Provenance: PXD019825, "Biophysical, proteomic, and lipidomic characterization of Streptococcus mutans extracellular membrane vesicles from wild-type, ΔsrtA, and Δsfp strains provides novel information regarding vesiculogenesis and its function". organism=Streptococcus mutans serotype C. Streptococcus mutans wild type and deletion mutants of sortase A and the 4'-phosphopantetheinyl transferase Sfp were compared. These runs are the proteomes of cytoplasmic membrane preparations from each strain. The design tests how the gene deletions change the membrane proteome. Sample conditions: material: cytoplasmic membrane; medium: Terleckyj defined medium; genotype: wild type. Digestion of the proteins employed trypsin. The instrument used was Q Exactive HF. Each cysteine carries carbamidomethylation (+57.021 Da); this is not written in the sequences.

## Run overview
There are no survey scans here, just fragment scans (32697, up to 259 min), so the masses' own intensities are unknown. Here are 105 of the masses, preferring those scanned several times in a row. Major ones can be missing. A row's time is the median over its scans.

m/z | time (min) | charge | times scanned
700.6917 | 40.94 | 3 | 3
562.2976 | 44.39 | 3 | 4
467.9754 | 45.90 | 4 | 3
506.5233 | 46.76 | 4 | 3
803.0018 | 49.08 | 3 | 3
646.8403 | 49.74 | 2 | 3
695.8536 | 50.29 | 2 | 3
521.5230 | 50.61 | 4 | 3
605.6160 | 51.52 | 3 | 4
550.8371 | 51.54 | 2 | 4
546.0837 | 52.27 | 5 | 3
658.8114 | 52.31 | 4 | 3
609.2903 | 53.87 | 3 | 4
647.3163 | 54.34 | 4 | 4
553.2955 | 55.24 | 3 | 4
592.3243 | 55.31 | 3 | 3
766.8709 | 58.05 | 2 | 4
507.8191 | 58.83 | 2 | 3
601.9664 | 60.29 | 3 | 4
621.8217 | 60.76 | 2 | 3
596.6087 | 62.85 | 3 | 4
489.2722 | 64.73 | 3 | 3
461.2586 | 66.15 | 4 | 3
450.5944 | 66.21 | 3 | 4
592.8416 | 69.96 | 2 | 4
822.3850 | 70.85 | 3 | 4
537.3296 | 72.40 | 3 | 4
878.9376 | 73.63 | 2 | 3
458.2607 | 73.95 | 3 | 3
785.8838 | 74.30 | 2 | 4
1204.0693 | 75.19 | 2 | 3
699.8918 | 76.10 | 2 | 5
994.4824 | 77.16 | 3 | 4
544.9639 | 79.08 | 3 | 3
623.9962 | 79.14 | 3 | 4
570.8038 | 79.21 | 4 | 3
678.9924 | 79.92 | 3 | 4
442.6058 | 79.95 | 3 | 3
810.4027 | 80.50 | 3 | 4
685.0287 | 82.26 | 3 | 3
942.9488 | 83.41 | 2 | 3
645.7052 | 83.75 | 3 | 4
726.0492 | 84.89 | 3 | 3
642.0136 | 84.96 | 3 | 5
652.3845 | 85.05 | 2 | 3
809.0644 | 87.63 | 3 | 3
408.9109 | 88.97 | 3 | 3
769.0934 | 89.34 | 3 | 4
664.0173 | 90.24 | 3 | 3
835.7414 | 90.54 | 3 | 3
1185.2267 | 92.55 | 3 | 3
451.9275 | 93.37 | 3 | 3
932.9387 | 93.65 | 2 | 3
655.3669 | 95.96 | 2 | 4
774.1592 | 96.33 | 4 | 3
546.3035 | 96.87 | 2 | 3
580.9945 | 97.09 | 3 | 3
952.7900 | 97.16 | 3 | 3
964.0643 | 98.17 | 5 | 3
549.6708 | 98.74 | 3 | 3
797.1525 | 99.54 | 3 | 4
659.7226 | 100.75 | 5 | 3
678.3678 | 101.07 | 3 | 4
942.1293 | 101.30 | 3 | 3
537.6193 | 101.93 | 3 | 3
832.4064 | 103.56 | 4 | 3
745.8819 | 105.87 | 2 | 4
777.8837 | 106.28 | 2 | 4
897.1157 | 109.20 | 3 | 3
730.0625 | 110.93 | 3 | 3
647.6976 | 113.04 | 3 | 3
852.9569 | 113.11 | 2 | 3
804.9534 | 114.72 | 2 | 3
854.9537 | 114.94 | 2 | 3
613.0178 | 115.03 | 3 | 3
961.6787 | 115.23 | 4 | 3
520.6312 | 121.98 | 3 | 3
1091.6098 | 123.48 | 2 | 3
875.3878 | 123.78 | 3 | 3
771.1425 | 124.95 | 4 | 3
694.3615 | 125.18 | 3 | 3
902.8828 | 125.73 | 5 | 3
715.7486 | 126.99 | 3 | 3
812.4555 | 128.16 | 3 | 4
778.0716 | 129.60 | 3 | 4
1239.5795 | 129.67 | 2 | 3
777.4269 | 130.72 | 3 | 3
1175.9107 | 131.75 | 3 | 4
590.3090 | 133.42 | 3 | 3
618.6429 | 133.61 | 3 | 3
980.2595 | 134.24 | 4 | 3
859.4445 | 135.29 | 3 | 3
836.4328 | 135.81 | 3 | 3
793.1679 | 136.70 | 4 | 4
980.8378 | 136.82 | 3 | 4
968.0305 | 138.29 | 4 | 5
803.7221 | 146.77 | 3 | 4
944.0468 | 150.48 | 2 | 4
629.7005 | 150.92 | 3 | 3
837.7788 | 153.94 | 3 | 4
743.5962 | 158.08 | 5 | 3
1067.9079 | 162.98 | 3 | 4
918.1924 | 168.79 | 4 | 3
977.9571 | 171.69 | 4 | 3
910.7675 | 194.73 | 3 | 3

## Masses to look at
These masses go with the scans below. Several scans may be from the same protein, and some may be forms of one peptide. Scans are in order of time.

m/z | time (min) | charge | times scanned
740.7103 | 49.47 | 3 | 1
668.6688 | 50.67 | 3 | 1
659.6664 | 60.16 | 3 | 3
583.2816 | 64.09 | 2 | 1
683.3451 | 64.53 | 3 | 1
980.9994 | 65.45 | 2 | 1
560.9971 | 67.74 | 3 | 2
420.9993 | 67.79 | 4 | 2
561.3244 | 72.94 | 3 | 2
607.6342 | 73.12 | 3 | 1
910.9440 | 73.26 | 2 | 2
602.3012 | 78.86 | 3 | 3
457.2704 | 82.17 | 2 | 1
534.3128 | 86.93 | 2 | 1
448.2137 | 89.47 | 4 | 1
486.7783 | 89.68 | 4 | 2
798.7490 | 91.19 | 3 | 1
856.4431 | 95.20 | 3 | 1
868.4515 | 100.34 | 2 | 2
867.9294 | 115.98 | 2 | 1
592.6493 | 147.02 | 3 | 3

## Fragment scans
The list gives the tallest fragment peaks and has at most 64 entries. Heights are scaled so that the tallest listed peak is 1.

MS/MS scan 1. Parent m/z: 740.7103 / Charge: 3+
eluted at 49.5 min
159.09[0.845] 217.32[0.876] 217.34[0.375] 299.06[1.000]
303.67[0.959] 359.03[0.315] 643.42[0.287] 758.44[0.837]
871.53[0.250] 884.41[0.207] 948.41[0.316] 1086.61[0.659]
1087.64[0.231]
Assignment: SRM[+15.9949]QTQEAWSQIDVQLKR
P(correct): 90%
Fragment annotation: [(643.42, "y5"), (758.44, "y6 +D"), (871.53, "y7 +I"), (1086.61, "y9 +SQ"), (948.41, "b8"), (884.41, "b8-CH4SO"), (159.09, "imm. W")]

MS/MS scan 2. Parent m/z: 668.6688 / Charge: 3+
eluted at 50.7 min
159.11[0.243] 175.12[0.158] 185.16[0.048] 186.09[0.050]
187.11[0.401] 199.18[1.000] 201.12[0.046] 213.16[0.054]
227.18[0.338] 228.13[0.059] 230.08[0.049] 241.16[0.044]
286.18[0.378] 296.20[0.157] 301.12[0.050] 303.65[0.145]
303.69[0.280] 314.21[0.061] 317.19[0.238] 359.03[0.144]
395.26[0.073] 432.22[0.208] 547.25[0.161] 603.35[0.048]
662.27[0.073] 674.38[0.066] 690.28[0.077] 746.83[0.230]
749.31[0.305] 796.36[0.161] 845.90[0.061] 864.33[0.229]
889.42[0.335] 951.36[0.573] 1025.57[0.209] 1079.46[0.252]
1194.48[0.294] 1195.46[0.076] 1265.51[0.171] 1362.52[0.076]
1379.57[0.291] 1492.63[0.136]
Assignment: LISVVLNADKSDSDDDAAR
P(correct): 99%
Fragment annotation: [(175.12, "y1 +R"), (317.19, "y3 +AA"), (432.22, "y4 +D"), (547.25, "y5 +D"), (662.27, "y6 +D"), (749.31, "y7 +S"), (864.33, "y8 +D"), (951.36, "y9 +S"), (1079.46, "y10 +K"), (1194.48, "y11 +D"), (1265.51, "y12 +A"), (1379.57, "y13 +N"), (690.28, "y13++"), (1492.63, "y14 +L"), (746.83, "y14++"), (796.36, "y15++ +V"), (845.90, "y16++ +V"), (889.42, "y17++ +S"), (227.18, "b2 +LI"), (314.21, "b3 +S"), (1362.52, "y13-NH3"), (296.20, "b3-H2O"), (395.26, "b4-H2O"), (199.18, "a2"), (159.11, "int(SV-CO)"), (185.16, "int(VL-CO)"), (186.09, "int(NA)"), (187.11, "int(SV)"), (201.12, "int(IS)"), (213.16, "int(VL)"), (228.13, "int(LN)"), (286.18, "int(SVV)"), (301.12, "int(NAD)")]

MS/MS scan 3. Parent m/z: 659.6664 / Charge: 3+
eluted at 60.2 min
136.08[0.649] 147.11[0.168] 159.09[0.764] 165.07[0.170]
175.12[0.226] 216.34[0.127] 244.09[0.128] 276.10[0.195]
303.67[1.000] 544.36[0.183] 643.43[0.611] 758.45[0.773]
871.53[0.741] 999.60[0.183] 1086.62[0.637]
Relative to scan 1, the neutral mass is about 243.13 Da lighter. Recurring here: that scan's y5, y6, y7 and y9.
Assignment: M[+15.9949]QTQEAWSQIDVQLKR
P(correct): 99%
Fragment annotation: [(175.12, "y1 +R"), (544.36, "y4 +QLK"), (643.43, "y5 +V"), (758.45, "y6 +D"), (871.53, "y7 +I"), (999.60, "y8 +Q"), (1086.62, "y9 +S"), (276.10, "b2 +M[+15.9949]Q"), (159.09, "imm. W")]

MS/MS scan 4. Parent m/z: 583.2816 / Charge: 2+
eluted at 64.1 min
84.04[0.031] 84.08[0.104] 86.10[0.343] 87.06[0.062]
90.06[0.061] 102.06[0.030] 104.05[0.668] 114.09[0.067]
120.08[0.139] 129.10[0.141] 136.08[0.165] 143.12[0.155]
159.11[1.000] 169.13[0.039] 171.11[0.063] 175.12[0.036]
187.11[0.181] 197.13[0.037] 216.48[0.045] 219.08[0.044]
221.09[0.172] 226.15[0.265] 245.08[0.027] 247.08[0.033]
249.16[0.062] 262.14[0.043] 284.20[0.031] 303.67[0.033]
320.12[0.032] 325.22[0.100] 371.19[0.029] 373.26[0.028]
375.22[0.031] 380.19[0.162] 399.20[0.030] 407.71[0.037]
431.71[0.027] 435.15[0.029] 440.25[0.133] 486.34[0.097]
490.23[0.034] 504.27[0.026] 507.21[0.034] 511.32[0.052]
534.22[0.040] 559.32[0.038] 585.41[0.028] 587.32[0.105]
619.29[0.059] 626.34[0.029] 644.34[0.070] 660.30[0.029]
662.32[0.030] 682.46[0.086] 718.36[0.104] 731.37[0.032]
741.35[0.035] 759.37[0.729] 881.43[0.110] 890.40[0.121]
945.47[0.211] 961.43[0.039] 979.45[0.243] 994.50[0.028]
Assignment: SVPKVDFGDMA
P(correct): 99%
Fragment annotation: [(90.06, "y1 +A"), (221.09, "y2 +M"), (979.45, "y9"), (490.23, "y9++"), (187.11, "b2 +SV"), (511.32, "b5 +PKV"), (626.34, "b6 +D"), (945.47, "b9 +FGD"), (961.43, "y9-H2O"), (159.11, "a2"), (320.12, "int(DFG)"), (325.22, "int(VPK)"), (435.15, "int(DFGD)"), (440.25, "int(PKVD)"), (587.32, "int(PKVDF)"), (644.34, "int(PKVDFG)"), (84.08, "imm. K-NH3"), (104.05, "imm. M"), (120.08, "imm. F")]
Further peaks fit a co-eluting peptide: KKEIAFSNSYYTSEPVLVVR (4+), giving y1 175.12, y3 373.26, y4 486.34, y5 585.41, y6 682.46

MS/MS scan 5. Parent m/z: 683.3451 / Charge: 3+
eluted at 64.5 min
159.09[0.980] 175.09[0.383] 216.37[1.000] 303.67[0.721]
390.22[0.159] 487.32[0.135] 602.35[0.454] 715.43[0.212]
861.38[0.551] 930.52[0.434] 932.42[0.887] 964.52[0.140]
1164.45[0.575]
Assignment: SRMQTQEAWSQIDVQLK
P(correct): 90%
Fragment annotation: [(487.32, "y4"), (602.35, "y5 +D"), (715.43, "y6 +I"), (930.52, "y8 +SQ"), (861.38, "b7"), (932.42, "b8 +A"), (159.09, "imm. W")]

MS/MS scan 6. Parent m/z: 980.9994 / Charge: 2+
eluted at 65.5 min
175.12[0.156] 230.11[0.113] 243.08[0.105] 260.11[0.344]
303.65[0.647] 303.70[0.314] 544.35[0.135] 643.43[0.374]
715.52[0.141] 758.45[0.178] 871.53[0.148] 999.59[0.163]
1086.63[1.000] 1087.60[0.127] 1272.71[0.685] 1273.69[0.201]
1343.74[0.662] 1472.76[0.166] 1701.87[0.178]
Against scan 3, this peptide measures about 15.99 Da lighter. Recurring here: scan 3's y1, y4, y5, y6, y7, y8 and y9. Moved by the same mass: scan 3's b2 to 260.11.
Assignment: MQTQEAWSQIDVQLKR
P(correct): 99%
Fragment annotation: [(175.12, "y1 +R"), (544.35, "y4 +QLK"), (643.43, "y5 +V"), (758.45, "y6 +D"), (871.53, "y7 +I"), (999.59, "y8 +Q"), (1086.63, "y9 +S"), (1272.71, "y10 +W"), (1343.74, "y11 +A"), (1472.76, "y12 +E"), (1701.87, "y14 +TQ"), (260.11, "b2 +MQ"), (243.08, "b2-NH3"), (230.11, "int(QT)")]

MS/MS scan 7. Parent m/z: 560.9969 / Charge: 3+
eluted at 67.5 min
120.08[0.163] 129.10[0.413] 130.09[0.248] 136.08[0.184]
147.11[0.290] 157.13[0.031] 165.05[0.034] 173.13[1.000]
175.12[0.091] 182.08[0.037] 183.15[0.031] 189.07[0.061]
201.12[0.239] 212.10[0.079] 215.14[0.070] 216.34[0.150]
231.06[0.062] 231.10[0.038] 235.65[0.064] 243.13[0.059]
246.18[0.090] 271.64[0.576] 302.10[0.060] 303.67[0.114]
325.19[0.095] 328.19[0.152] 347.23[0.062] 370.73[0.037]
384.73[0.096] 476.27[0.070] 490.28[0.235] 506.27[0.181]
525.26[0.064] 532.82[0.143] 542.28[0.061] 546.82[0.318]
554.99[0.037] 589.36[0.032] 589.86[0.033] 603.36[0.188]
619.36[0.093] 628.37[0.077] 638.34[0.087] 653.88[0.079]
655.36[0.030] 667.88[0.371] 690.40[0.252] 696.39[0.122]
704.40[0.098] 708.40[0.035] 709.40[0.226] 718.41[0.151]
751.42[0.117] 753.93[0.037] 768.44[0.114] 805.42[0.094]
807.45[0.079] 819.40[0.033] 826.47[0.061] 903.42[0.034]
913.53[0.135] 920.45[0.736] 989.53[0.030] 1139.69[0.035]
Assignment: RRNDLIPNLLETVK
P(correct): 99%
Fragment annotation: [(147.11, "y1 +K"), (246.18, "y2 +V"), (347.23, "y3 +T"), (476.27, "y4 +E"), (589.36, "y5 +L"), (913.53, "y8 +PNL"), (1139.69, "y10 +LI"), (542.28, "b4"), (271.64, "b4++"), (655.36, "b5 +L"), (328.19, "b5++"), (768.44, "b6 +I"), (384.73, "b6++"), (490.28, "b8++ +PN"), (546.82, "b9++ +L"), (603.36, "b10++ +L"), (667.88, "b11++ +E"), (718.41, "b12++ +T"), (129.10, "y1-H2O"), (130.09, "y1-NH3"), (619.36, "y11-NH3++"), (753.93, "y13-H2O++"), (525.26, "b4-NH3"), (638.34, "b5-NH3"), (751.42, "b6-NH3"), (709.40, "b12-H2O++"), (554.99, "p-H2O+++"), (173.13, "int(TV-CO)"), (201.12, "int(TV)"), (212.10, "int(PN)"), (215.14, "int(LE-CO)"), (231.10, "int(ET)"), (243.13, "int(LE)"), (325.19, "int(IPN)")]

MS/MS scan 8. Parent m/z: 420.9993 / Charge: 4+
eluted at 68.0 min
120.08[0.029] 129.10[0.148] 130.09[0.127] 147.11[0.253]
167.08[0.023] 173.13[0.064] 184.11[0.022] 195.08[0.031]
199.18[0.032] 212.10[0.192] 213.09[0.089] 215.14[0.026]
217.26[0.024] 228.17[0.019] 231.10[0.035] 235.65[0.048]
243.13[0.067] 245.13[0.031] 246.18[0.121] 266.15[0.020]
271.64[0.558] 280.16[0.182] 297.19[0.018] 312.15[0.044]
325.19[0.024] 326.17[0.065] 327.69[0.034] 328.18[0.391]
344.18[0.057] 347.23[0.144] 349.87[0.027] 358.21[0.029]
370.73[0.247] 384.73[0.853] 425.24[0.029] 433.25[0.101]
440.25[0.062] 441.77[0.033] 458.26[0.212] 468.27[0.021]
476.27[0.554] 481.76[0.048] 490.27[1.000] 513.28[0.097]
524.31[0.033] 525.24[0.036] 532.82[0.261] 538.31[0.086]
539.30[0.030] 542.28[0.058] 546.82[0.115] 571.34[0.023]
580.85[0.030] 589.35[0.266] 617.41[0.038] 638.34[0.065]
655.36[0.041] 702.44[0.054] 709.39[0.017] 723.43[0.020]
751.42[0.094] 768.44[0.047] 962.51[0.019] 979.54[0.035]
The same neutral mass as scan 7, at another charge. The peaks in common include scan 7's b6++, b8++, b9++, y1, y2, y3, y4 and y5.
Assignment: RRNDLIPNLLETVK
P(correct): 99%
Fragment annotation: [(147.11, "y1 +K"), (246.18, "y2 +V"), (347.23, "y3 +T"), (476.27, "y4 +E"), (589.35, "y5 +L"), (702.44, "y6 +L"), (542.28, "b4"), (271.64, "b4++"), (655.36, "b5 +L"), (328.18, "b5++"), (768.44, "b6 +I"), (384.73, "b6++"), (433.25, "b7++ +P"), (979.54, "b8 +N"), (490.27, "b8++"), (546.82, "b9++ +L"), (129.10, "y1-H2O"), (130.09, "y1-NH3"), (228.17, "y2-H2O"), (458.26, "y4-H2O"), (571.34, "y5-H2O"), (638.34, "b5-NH3"), (751.42, "b6-NH3"), (962.51, "b8-NH3"), (481.76, "b8-NH3++"), (538.31, "b9-NH3++"), (709.39, "b12-H2O++"), (184.11, "int(PN-CO)"), (212.10, "int(PN)"), (213.09, "int(ET-H2O)"), (215.14, "int(LE-CO)"), (231.10, "int(ET)"), (243.13, "int(LE)"), (325.19, "int(IPN)"), (326.17, "int(LET-H2O)"), (344.18, "int(LET)")]

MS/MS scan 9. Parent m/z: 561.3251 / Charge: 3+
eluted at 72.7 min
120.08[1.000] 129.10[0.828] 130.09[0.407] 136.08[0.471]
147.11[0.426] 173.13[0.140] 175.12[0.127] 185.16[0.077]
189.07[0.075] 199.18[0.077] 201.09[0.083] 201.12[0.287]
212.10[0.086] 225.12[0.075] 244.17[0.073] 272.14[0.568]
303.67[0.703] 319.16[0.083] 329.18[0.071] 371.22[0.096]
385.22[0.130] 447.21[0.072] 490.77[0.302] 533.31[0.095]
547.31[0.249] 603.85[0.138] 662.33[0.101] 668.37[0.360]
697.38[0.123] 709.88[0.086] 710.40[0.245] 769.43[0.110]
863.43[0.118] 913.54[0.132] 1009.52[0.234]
Against scan 7, the neutral mass is about 0.98 Da heavier. Shared peaks include that scan's y1 and y8. Moved by the same mass, divided by the ion's charge: scan 7's b4++ to 272.14, b6 to 769.43, b6++ to 385.22, b8++ to 490.77, b9++ to 547.31.
Assignment: RRN[+0.9840]DLIPNLLETVK
P(correct): 95%
Fragment annotation: [(147.11, "y1 +K"), (913.54, "y8"), (272.14, "b4++"), (769.43, "b6 +LI"), (385.22, "b6++"), (490.77, "b8++ +PN"), (547.31, "b9++ +L"), (603.85, "b10++ +L"), (668.37, "b11++ +E"), (129.10, "y1-H2O"), (130.09, "y1-NH3"), (709.88, "b12-H2O++")]

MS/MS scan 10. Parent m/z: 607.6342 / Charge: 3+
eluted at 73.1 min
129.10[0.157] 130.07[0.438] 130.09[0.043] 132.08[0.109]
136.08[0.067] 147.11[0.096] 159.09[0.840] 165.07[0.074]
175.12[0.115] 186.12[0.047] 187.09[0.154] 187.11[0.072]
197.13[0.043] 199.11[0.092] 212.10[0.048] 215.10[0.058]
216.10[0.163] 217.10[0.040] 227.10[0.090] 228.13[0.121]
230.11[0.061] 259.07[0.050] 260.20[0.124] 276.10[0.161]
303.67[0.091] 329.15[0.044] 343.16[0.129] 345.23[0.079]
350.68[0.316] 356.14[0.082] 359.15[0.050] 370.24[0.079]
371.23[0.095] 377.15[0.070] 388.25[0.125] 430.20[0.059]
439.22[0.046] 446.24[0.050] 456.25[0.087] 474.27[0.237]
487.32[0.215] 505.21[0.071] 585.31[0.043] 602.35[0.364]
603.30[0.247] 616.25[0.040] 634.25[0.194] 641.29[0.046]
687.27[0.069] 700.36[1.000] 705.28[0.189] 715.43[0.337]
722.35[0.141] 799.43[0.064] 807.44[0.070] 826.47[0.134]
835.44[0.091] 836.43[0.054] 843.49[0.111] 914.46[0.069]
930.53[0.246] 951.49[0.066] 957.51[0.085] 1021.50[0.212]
Relative to scan 3, the neutral mass is about 156.10 Da lighter. The peaks in common include scan 3's b2. Shifted by that mass: that scan's y4 to 388.25 (y3 here), y5 to 487.32 (y4 here), y6 to 602.35 (y5 here), y7 to 715.43 (y6 here), y8 to 843.49 (y7 here).
Assignment: M[+15.9949]QTQEAWSQIDVQLK
P(correct): 99%
Fragment annotation: [(147.11, "y1 +K"), (260.20, "y2 +L"), (388.25, "y3 +Q"), (487.32, "y4 +V"), (602.35, "y5 +D"), (715.43, "y6 +I"), (843.49, "y7 +Q"), (930.53, "y8 +S"), (276.10, "b2 +M[+15.9949]Q"), (377.15, "b3 +T"), (505.21, "b4 +Q"), (634.25, "b5 +E"), (705.28, "b6 +A"), (129.10, "y1-H2O"), (130.09, "y1-NH3"), (370.24, "y3-H2O"), (371.23, "y3-NH3"), (826.47, "y7-NH3"), (212.10, "b2-CH4SO"), (259.07, "b2-NH3"), (641.29, "b6-CH4SO"), (687.27, "b6-H2O"), (329.15, "int(QEA)"), (343.16, "int(DVQ)"), (430.20, "int(TQEA)"), (456.25, "int(QIDV)"), (159.09, "imm. W")]

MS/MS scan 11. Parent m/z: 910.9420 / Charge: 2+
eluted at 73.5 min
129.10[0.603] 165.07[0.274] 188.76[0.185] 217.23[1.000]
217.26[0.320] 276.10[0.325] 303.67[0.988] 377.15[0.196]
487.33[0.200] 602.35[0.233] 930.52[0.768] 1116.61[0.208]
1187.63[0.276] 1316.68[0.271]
Same neutral mass as scan 10, in a different charge state and at about the same time. Shared peaks include that scan's b2, b3, y4, y5 and y8.
Assignment: M[+15.9949]QTQEAWSQIDVQLK
P(correct): 99%
Fragment annotation: [(487.33, "y4"), (602.35, "y5 +D"), (930.52, "y8 +SQI"), (1116.61, "y9 +W"), (1187.63, "y10 +A"), (1316.68, "y11 +E"), (276.10, "b2 +M[+15.9949]Q"), (377.15, "b3 +T"), (129.10, "y1-H2O")]

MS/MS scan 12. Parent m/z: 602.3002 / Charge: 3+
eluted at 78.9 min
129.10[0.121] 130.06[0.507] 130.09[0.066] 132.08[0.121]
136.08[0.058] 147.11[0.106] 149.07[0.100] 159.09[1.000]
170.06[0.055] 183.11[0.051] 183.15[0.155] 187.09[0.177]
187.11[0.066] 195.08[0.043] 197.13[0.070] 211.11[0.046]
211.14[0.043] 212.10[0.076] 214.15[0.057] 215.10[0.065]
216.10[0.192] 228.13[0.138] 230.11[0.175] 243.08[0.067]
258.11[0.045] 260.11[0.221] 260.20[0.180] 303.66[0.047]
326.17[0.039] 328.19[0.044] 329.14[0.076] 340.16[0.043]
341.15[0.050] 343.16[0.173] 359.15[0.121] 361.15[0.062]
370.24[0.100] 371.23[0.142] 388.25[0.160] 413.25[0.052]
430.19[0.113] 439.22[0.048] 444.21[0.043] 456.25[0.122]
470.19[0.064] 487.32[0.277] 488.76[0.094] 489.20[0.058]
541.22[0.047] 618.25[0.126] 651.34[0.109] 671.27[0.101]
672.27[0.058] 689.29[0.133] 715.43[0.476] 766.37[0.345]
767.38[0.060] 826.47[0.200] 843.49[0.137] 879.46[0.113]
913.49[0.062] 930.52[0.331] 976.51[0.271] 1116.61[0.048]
Relative to scan 11, this peptide measures about 15.99 Da lighter. Shared peaks include that scan's y4, y8 and y9. Shifted by that mass: that scan's b2 to 260.11, b3 to 361.15.
Assignment: MQTQEAWSQIDVQLK
P(correct): 99%
Fragment annotation: [(147.11, "y1 +K"), (260.20, "y2 +L"), (388.25, "y3 +Q"), (487.32, "y4 +V"), (715.43, "y6 +ID"), (843.49, "y7 +Q"), (930.52, "y8 +S"), (1116.61, "y9 +W"), (260.11, "b2 +MQ"), (361.15, "b3 +T"), (618.25, "b5 +QE"), (689.29, "b6 +A"), (129.10, "y1-H2O"), (130.09, "y1-NH3"), (370.24, "y3-H2O"), (371.23, "y3-NH3"), (826.47, "y7-NH3"), (413.25, "y7-H2O++"), (913.49, "y8-NH3"), (243.08, "b2-NH3"), (672.27, "b6-NH3"), (187.11, "int(DV-CO)"), (212.10, "int(QT-H2O)"), (215.10, "int(DV)"), (216.10, "int(SQ)"), (230.11, "int(QT)"), (258.11, "int(QE)"), (328.19, "int(IDV)"), (329.14, "int(QEA)"), (341.15, "int(TQE-H2O)"), (343.16, "int(DVQ)"), (359.15, "int(TQE)"), (430.19, "int(TQEA)"), (444.21, "int(SQID)"), (456.25, "int(QIDV)"), (159.09, "imm. W")]
Further peaks fit a co-eluting peptide: LNPIDALRYE (2+), giving b2 228.13, y5 651.34, y6 766.37, y7 879.46, y8 976.51

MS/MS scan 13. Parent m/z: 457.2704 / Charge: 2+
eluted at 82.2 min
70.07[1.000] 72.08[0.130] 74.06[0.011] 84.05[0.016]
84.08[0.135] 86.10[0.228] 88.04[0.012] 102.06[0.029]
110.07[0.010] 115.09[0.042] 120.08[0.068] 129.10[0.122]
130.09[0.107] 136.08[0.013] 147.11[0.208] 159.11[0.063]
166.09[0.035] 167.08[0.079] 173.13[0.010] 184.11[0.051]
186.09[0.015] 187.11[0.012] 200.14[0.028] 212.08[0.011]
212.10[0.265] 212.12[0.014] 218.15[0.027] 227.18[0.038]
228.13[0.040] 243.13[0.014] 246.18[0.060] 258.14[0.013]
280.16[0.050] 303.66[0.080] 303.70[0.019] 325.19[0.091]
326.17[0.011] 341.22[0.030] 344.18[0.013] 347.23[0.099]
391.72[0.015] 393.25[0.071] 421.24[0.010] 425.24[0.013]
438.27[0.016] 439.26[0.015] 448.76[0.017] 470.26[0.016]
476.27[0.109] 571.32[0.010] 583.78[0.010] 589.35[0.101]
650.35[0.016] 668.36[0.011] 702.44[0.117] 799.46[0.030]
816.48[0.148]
Compared with scan 8, this peptide measures about 767.44 Da lighter. Recurring here: that scan's y1, y2, y3, y4, y5 and y6. Moved by the same mass: that scan's b8 to 212.10 (b2 here).
Assignment: PNLLETVK
P(correct): 99%
Fragment annotation: [(147.11, "y1 +K"), (246.18, "y2 +V"), (347.23, "y3 +T"), (476.27, "y4 +E"), (589.35, "y5 +L"), (702.44, "y6 +L"), (816.48, "y7 +N"), (212.10, "b2 +PN"), (325.19, "b3 +L"), (438.27, "b4 +L"), (668.36, "b6 +ET"), (129.10, "y1-H2O"), (130.09, "y1-NH3"), (799.46, "y7-NH3"), (421.24, "b4-NH3"), (650.35, "b6-H2O"), (184.11, "a2"), (448.76, "p-NH3++"), (200.14, "int(NL-CO)"), (227.18, "int(LL)"), (228.13, "int(NL)"), (243.13, "int(LE)"), (341.22, "int(NLL)"), (344.18, "int(LET)"), (470.26, "int(NLLE)"), (70.07, "imm. P"), (72.08, "imm. V"), (74.06, "imm. T"), (84.05, "imm. E-H2O"), (84.08, "imm. K-NH3"), (86.10, "imm. L/I"), (102.06, "imm. E")]

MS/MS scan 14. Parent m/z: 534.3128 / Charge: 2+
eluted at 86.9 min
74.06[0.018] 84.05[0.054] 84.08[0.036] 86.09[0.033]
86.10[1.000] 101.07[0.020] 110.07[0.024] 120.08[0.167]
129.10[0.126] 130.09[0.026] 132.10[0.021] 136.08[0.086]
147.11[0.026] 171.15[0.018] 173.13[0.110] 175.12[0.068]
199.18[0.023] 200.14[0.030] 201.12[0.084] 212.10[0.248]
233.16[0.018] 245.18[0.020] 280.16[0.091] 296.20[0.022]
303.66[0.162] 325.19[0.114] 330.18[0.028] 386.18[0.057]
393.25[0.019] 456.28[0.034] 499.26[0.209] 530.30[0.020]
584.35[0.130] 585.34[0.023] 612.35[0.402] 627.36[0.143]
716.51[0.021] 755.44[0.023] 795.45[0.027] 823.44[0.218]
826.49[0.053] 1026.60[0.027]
Assignment: RNDLIPNLL
P(correct): 98%
Fragment annotation: [(132.10, "y1 +L"), (245.18, "y2 +L"), (456.28, "y4 +PN"), (386.18, "b3 +RND"), (499.26, "b4 +L"), (612.35, "b5 +I"), (823.44, "b7 +PN"), (584.35, "a5"), (795.45, "a7"), (212.10, "int(PN)"), (325.19, "int(IPN)"), (86.10, "imm. L/I")]

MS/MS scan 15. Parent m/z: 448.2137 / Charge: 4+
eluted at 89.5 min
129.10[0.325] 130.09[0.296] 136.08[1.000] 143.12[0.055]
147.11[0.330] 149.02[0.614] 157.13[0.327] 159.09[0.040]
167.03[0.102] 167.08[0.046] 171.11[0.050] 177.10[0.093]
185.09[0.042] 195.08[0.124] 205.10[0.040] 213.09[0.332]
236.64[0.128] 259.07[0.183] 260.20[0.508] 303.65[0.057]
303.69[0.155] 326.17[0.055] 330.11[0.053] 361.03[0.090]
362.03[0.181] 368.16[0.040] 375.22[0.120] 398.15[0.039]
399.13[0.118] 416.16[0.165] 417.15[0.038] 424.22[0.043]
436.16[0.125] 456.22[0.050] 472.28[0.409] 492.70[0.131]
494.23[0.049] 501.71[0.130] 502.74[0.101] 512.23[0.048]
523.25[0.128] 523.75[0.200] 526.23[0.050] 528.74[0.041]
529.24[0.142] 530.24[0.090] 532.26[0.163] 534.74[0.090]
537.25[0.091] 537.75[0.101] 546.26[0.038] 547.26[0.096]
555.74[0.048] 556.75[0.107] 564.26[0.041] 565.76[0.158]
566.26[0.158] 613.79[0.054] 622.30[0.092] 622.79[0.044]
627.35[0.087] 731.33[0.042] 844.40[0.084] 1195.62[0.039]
Assignment: QM[+15.9949]ASILAVAESYPDLK with a calcium ion in place of two protons (+37.947 Da); the site is not settled
P(correct): 40%
Fragment annotation: [(147.11, "y1 +K"), (260.20, "y2 +L"), (375.22, "y3 +D"), (472.28, "y4 +P"), (236.64, "y4++"), (530.24, "y9++"), (565.76, "y10++ +A"), (622.30, "y11++ +L"), (547.26, "b5"), (129.10, "y1-H2O"), (130.09, "y1-NH3"), (556.75, "y10-H2O++"), (613.79, "y11-NH3++"), (259.07, "b2-NH3"), (330.11, "b3-NH3"), (416.16, "b4-H2O"), (417.15, "b4-NH3"), (529.24, "b5-H2O"), (143.12, "int(AV-CO)"), (171.11, "int(AV)"), (185.09, "int(PD-CO)"), (213.09, "int(PD)"), (326.17, "int(PDL)"), (136.08, "imm. Y"), (566.26, "y10++ 13C")]

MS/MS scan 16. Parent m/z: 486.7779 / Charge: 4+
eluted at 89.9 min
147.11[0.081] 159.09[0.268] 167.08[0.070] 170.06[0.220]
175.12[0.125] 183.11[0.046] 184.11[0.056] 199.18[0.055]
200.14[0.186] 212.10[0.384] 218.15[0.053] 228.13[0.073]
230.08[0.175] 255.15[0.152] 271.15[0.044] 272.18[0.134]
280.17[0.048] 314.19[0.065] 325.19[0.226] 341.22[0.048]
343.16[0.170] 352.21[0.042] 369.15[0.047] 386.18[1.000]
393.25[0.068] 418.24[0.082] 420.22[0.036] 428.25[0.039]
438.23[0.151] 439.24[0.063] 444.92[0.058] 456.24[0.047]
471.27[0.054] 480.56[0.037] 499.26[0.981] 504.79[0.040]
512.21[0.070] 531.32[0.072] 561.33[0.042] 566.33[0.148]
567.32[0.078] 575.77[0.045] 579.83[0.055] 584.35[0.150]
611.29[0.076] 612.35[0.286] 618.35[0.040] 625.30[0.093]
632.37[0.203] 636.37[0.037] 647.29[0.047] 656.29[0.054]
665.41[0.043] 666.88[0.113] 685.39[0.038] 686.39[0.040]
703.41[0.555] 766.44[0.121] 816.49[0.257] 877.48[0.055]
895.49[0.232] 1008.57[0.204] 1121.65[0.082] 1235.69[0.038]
Compared with scan 14, this peptide measures about 876.47 Da heavier. Shared peaks include that scan's b3, b4 and b5. Shifted by that mass: that scan's y1 to 1008.57 (y9 here), y2 to 1121.65 (y10 here).
Assignment: RNDLIPNLLETVKGYAK
P(correct): 99%
Fragment annotation: [(147.11, "y1 +K"), (218.15, "y2 +A"), (566.33, "y5 +KGY"), (766.44, "y7 +TV"), (895.49, "y8 +E"), (1008.57, "y9 +L"), (504.79, "y9++"), (1121.65, "y10 +L"), (561.33, "y10++"), (1235.69, "y11 +N"), (618.35, "y11++"), (666.88, "y12++ +P"), (444.92, "y12+++"), (271.15, "b2 +RN"), (386.18, "b3 +D"), (499.26, "b4 +L"), (612.35, "b5 +I"), (200.14, "y2-H2O"), (420.22, "y4-H2O"), (877.48, "y8-H2O"), (439.24, "y8-H2O++"), (369.15, "b3-NH3"), (471.27, "a4"), (584.35, "a5"), (184.11, "int(PN-CO)"), (212.10, "int(PN)"), (228.13, "int(NL)"), (230.08, "int(ND)"), (325.19, "int(IPN)"), (341.22, "int(NLL)"), (343.16, "int(NDL)"), (456.24, "int(NDLI)")]

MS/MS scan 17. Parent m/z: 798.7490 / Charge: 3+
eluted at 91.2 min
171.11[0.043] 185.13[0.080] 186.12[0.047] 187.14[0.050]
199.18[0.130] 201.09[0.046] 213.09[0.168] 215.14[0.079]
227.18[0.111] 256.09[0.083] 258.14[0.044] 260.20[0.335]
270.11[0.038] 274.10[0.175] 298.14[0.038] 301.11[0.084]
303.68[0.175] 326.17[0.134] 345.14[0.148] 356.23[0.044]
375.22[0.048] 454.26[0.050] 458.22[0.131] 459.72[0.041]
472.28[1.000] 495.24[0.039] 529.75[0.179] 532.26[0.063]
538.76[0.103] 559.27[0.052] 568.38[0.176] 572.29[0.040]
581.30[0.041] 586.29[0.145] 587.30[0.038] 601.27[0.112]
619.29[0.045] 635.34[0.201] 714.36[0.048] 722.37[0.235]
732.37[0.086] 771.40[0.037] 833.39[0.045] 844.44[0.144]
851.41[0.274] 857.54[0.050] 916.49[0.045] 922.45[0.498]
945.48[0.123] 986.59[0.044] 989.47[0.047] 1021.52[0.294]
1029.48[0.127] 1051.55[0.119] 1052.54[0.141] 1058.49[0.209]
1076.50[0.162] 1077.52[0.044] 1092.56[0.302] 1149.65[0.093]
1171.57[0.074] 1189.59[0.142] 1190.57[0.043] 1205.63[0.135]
Assignment: ASDALGKQM[+15.9949]ASILAVAESYPDLK
P(correct): 99%
Fragment annotation: [(260.20, "y2 +LK"), (375.22, "y3 +D"), (472.28, "y4 +P"), (635.34, "y5 +Y"), (722.37, "y6 +S"), (851.41, "y7 +E"), (922.45, "y8 +A"), (1021.52, "y9 +V"), (1092.56, "y10 +A"), (1205.63, "y11 +L"), (274.10, "b3 +ASD"), (345.14, "b4 +A"), (458.22, "b5 +L"), (771.40, "b8 +GKQ"), (459.72, "b9++ +M[+15.9949]"), (989.47, "b10 +A"), (495.24, "b10++"), (1076.50, "b11 +S"), (538.76, "b11++"), (1189.59, "b12 +I"), (454.26, "y4-H2O"), (833.39, "y7-H2O"), (1052.54, "y20-NH3++"), (256.09, "b3-H2O"), (1058.49, "b11-H2O"), (529.75, "b11-H2O++"), (1171.57, "b12-H2O"), (586.29, "b12-H2O++"), (171.11, "int(LG)"), (185.13, "int(AL)"), (186.12, "int(GK)"), (199.18, "int(IL-CO)"), (201.09, "int(AE)"), (213.09, "int(PD)"), (227.18, "int(IL)"), (326.17, "int(PDL)")]

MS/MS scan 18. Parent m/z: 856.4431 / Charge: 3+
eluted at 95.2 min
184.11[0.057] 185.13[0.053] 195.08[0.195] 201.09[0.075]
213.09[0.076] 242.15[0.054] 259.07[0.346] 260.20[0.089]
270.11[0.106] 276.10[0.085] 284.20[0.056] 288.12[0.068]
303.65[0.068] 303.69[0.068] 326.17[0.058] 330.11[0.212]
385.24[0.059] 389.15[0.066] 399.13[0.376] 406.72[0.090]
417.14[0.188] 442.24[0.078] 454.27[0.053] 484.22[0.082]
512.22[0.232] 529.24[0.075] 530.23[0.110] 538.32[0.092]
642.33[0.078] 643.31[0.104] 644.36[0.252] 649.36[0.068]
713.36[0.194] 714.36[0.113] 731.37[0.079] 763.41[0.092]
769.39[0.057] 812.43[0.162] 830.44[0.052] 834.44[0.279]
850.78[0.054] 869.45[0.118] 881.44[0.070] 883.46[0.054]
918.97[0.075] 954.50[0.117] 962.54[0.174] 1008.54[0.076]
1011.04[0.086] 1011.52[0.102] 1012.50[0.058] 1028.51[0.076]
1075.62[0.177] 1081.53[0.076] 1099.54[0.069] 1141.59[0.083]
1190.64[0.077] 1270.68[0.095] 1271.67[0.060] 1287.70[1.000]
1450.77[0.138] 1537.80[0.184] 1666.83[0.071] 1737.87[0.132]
Assignment: QM[+15.9949]ASILAVAESYPDLKANQNFLK
P(correct): 99%
Fragment annotation: [(260.20, "y2 +LK"), (649.36, "y5 +QNF"), (763.41, "y6 +N"), (834.44, "y7 +A"), (962.54, "y8 +K"), (1075.62, "y9 +L"), (538.32, "y9++"), (1190.64, "y10 +D"), (1287.70, "y11 +P"), (644.36, "y11++"), (1450.77, "y12 +Y"), (1537.80, "y13 +S"), (769.39, "y13++"), (1666.83, "y14 +E"), (1737.87, "y15 +A"), (869.45, "y15++"), (918.97, "y16++ +V"), (954.50, "y17++ +A"), (1011.04, "y18++ +L"), (276.10, "b2 +QM[+15.9949]"), (731.37, "b7"), (830.44, "b8 +V"), (1270.68, "y11-NH3"), (259.07, "b2-NH3"), (330.11, "b3-NH3"), (417.14, "b4-NH3"), (529.24, "b5-H2O"), (530.23, "b5-NH3"), (642.33, "b6-H2O"), (643.31, "b6-NH3"), (713.36, "b7-H2O"), (714.36, "b7-NH3"), (812.43, "b8-H2O"), (883.46, "b9-H2O"), (1012.50, "b10-H2O"), (1099.54, "b11-H2O"), (850.78, "p-NH3+++"), (185.13, "int(LA)"), (201.09, "int(AE)"), (213.09, "int(PD)"), (242.15, "int(AVA)"), (270.11, "int(AES-H2O)"), (284.20, "int(LAV)"), (288.12, "int(AES)"), (326.17, "int(PDL)"), (385.24, "int(ASIL)"), (442.24, "int(KANQ)")]

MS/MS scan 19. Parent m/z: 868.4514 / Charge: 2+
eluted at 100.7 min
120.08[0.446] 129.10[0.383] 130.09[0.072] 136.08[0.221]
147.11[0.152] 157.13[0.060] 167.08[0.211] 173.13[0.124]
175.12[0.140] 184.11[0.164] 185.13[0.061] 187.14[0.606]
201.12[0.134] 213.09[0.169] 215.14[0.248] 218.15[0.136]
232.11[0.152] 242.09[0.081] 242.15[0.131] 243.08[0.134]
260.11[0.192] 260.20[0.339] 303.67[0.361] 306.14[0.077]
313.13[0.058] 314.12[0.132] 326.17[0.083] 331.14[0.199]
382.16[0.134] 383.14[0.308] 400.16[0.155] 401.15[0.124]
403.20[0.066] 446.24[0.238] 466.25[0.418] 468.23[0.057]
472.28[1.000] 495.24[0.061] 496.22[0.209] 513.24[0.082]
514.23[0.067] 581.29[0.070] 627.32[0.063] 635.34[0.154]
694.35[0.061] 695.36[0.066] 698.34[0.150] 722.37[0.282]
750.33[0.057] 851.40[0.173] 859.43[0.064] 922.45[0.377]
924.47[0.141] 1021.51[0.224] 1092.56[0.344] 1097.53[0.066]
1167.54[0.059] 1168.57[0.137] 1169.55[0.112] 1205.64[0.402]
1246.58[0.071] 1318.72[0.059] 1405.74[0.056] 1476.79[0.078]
Relative to scan 17, this peptide measures about 658.34 Da lighter. Recurring here: scan 17's y2, y4, y5, y6, y8, y9, y10 and y11.
Assignment: QMASILAVAESYPDLK
P(correct): 99%
Fragment annotation: [(147.11, "y1 +K"), (260.20, "y2 +L"), (472.28, "y4 +PD"), (635.34, "y5 +Y"), (722.37, "y6 +S"), (922.45, "y8 +AE"), (1021.51, "y9 +V"), (1092.56, "y10 +A"), (1205.64, "y11 +L"), (1318.72, "y12 +I"), (1405.74, "y13 +S"), (1476.79, "y14 +A"), (260.11, "b2 +QM"), (331.14, "b3 +A"), (129.10, "y1-H2O"), (130.09, "y1-NH3"), (242.09, "b2-H2O"), (243.08, "b2-NH3"), (313.13, "b3-H2O"), (314.12, "b3-NH3"), (400.16, "b4-H2O"), (401.15, "b4-NH3"), (513.24, "b5-H2O"), (514.23, "b5-NH3"), (627.32, "b6-NH3"), (232.11, "a2"), (157.13, "int(LA-CO)"), (173.13, "int(SI-CO)"), (185.13, "int(LA)"), (201.12, "int(SI)"), (213.09, "int(PD)"), (242.15, "int(AVA)"), (326.17, "int(PDL)"), (403.20, "int(MASI)"), (136.08, "imm. Y")]

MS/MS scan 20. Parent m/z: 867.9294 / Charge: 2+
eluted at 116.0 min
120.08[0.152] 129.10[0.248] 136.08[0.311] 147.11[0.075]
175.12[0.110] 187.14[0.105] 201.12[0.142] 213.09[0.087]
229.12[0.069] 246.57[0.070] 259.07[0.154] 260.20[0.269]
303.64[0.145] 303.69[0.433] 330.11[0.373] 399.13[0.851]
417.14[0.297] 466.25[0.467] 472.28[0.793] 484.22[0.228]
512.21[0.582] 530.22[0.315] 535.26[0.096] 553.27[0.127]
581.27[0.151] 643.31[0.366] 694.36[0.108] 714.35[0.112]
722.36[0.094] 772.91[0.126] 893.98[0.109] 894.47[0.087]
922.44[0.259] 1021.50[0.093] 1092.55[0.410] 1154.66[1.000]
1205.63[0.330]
Against scan 19, this peptide measures about 1.04 Da lighter. Recurring here: scan 19's y1, y2, y4, y6, y8, y9, y10 and y11.
Assignment: [-17.0265]-QM[+15.9949]ASILAVAESYPDLK
P(correct): 90%
Fragment annotation: [(147.11, "y1 +K"), (260.20, "y2 +L"), (472.28, "y4 +PD"), (722.36, "y6 +SY"), (922.44, "y8 +AE"), (1021.50, "y9 +V"), (1092.55, "y10 +A"), (1205.63, "y11 +L"), (259.07, "b2 +[-17.0265]-QM[+15.9949]"), (330.11, "b3 +A"), (417.14, "b4 +S"), (530.22, "b5 +I"), (643.31, "b6 +L"), (714.35, "b7 +A"), (129.10, "y1-H2O"), (399.13, "b4-H2O"), (512.21, "b5-H2O"), (201.12, "int(SI)"), (136.08, "imm. Y")]

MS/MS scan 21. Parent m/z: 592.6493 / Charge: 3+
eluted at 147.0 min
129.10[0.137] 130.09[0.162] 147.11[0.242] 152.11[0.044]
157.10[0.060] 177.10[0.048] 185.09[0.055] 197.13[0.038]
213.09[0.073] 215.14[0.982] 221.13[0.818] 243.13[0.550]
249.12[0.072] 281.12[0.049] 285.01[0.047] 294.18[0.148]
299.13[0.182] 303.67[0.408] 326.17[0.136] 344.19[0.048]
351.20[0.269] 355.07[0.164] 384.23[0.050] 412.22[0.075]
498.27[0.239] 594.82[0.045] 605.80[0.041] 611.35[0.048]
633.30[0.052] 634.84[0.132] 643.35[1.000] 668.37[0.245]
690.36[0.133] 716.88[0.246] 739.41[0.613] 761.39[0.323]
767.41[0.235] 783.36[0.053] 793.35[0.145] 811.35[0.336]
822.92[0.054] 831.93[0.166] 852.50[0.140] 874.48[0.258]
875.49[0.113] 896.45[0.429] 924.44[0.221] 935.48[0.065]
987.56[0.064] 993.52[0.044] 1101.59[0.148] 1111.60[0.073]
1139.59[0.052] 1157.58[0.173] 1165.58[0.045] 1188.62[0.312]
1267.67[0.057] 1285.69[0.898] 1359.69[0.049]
Assignment: not identified

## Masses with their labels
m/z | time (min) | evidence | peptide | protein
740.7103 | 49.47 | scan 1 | SRM[+15.9949]QTQEAWSQIDVQLKR | lemA
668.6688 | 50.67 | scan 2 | LISVVLNADKSDSDDDAAR | dacA
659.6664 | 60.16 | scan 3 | M[+15.9949]QTQEAWSQIDVQLKR | lemA
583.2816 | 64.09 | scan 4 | SVPKVDFGDMA | lemA
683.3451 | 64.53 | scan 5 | SRMQTQEAWSQIDVQLK | lemA
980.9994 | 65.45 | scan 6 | MQTQEAWSQIDVQLKR | lemA
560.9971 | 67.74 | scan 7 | RRNDLIPNLLETVK | lemA
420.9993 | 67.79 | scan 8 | RRNDLIPNLLETVK | lemA
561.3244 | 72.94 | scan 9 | RRN[+0.9840]DLIPNLLETVK | lemA
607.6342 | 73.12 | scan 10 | M[+15.9949]QTQEAWSQIDVQLK | lemA
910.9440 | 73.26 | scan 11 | M[+15.9949]QTQEAWSQIDVQLK | lemA
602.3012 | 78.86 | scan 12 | MQTQEAWSQIDVQLK | lemA
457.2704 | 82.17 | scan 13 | PNLLETVK | lemA
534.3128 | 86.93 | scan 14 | RNDLIPNLL | lemA
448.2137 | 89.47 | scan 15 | QM[+15.9949]ASILAVAESYPDLK + a calcium ion in place of two protons (+37.947 Da) (site open) (only a guess) | lemA, if the peptide is right
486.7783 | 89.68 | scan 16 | RNDLIPNLLETVKGYAK | lemA
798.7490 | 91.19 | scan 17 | ASDALGKQM[+15.9949]ASILAVAESYPDLK | lemA
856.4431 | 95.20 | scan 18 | QM[+15.9949]ASILAVAESYPDLKANQNFLK | lemA
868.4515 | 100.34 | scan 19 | QMASILAVAESYPDLK | lemA
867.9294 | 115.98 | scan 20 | [-17.0265]-QM[+15.9949]ASILAVAESYPDLK | lemA
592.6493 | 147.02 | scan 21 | unlabelled | -

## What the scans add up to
- Scans 1, 3, 4, 5, 6, 7, 8, 9, 10, 11, 12, 13, 14, 16, 17, 18, 19 and 20: 12 peptides of LemA family protein (lemA, Q93D94). These scans cover residues 27-61, 89-118 and 176-186 of its 186 residues. Scan 15 may belong here too.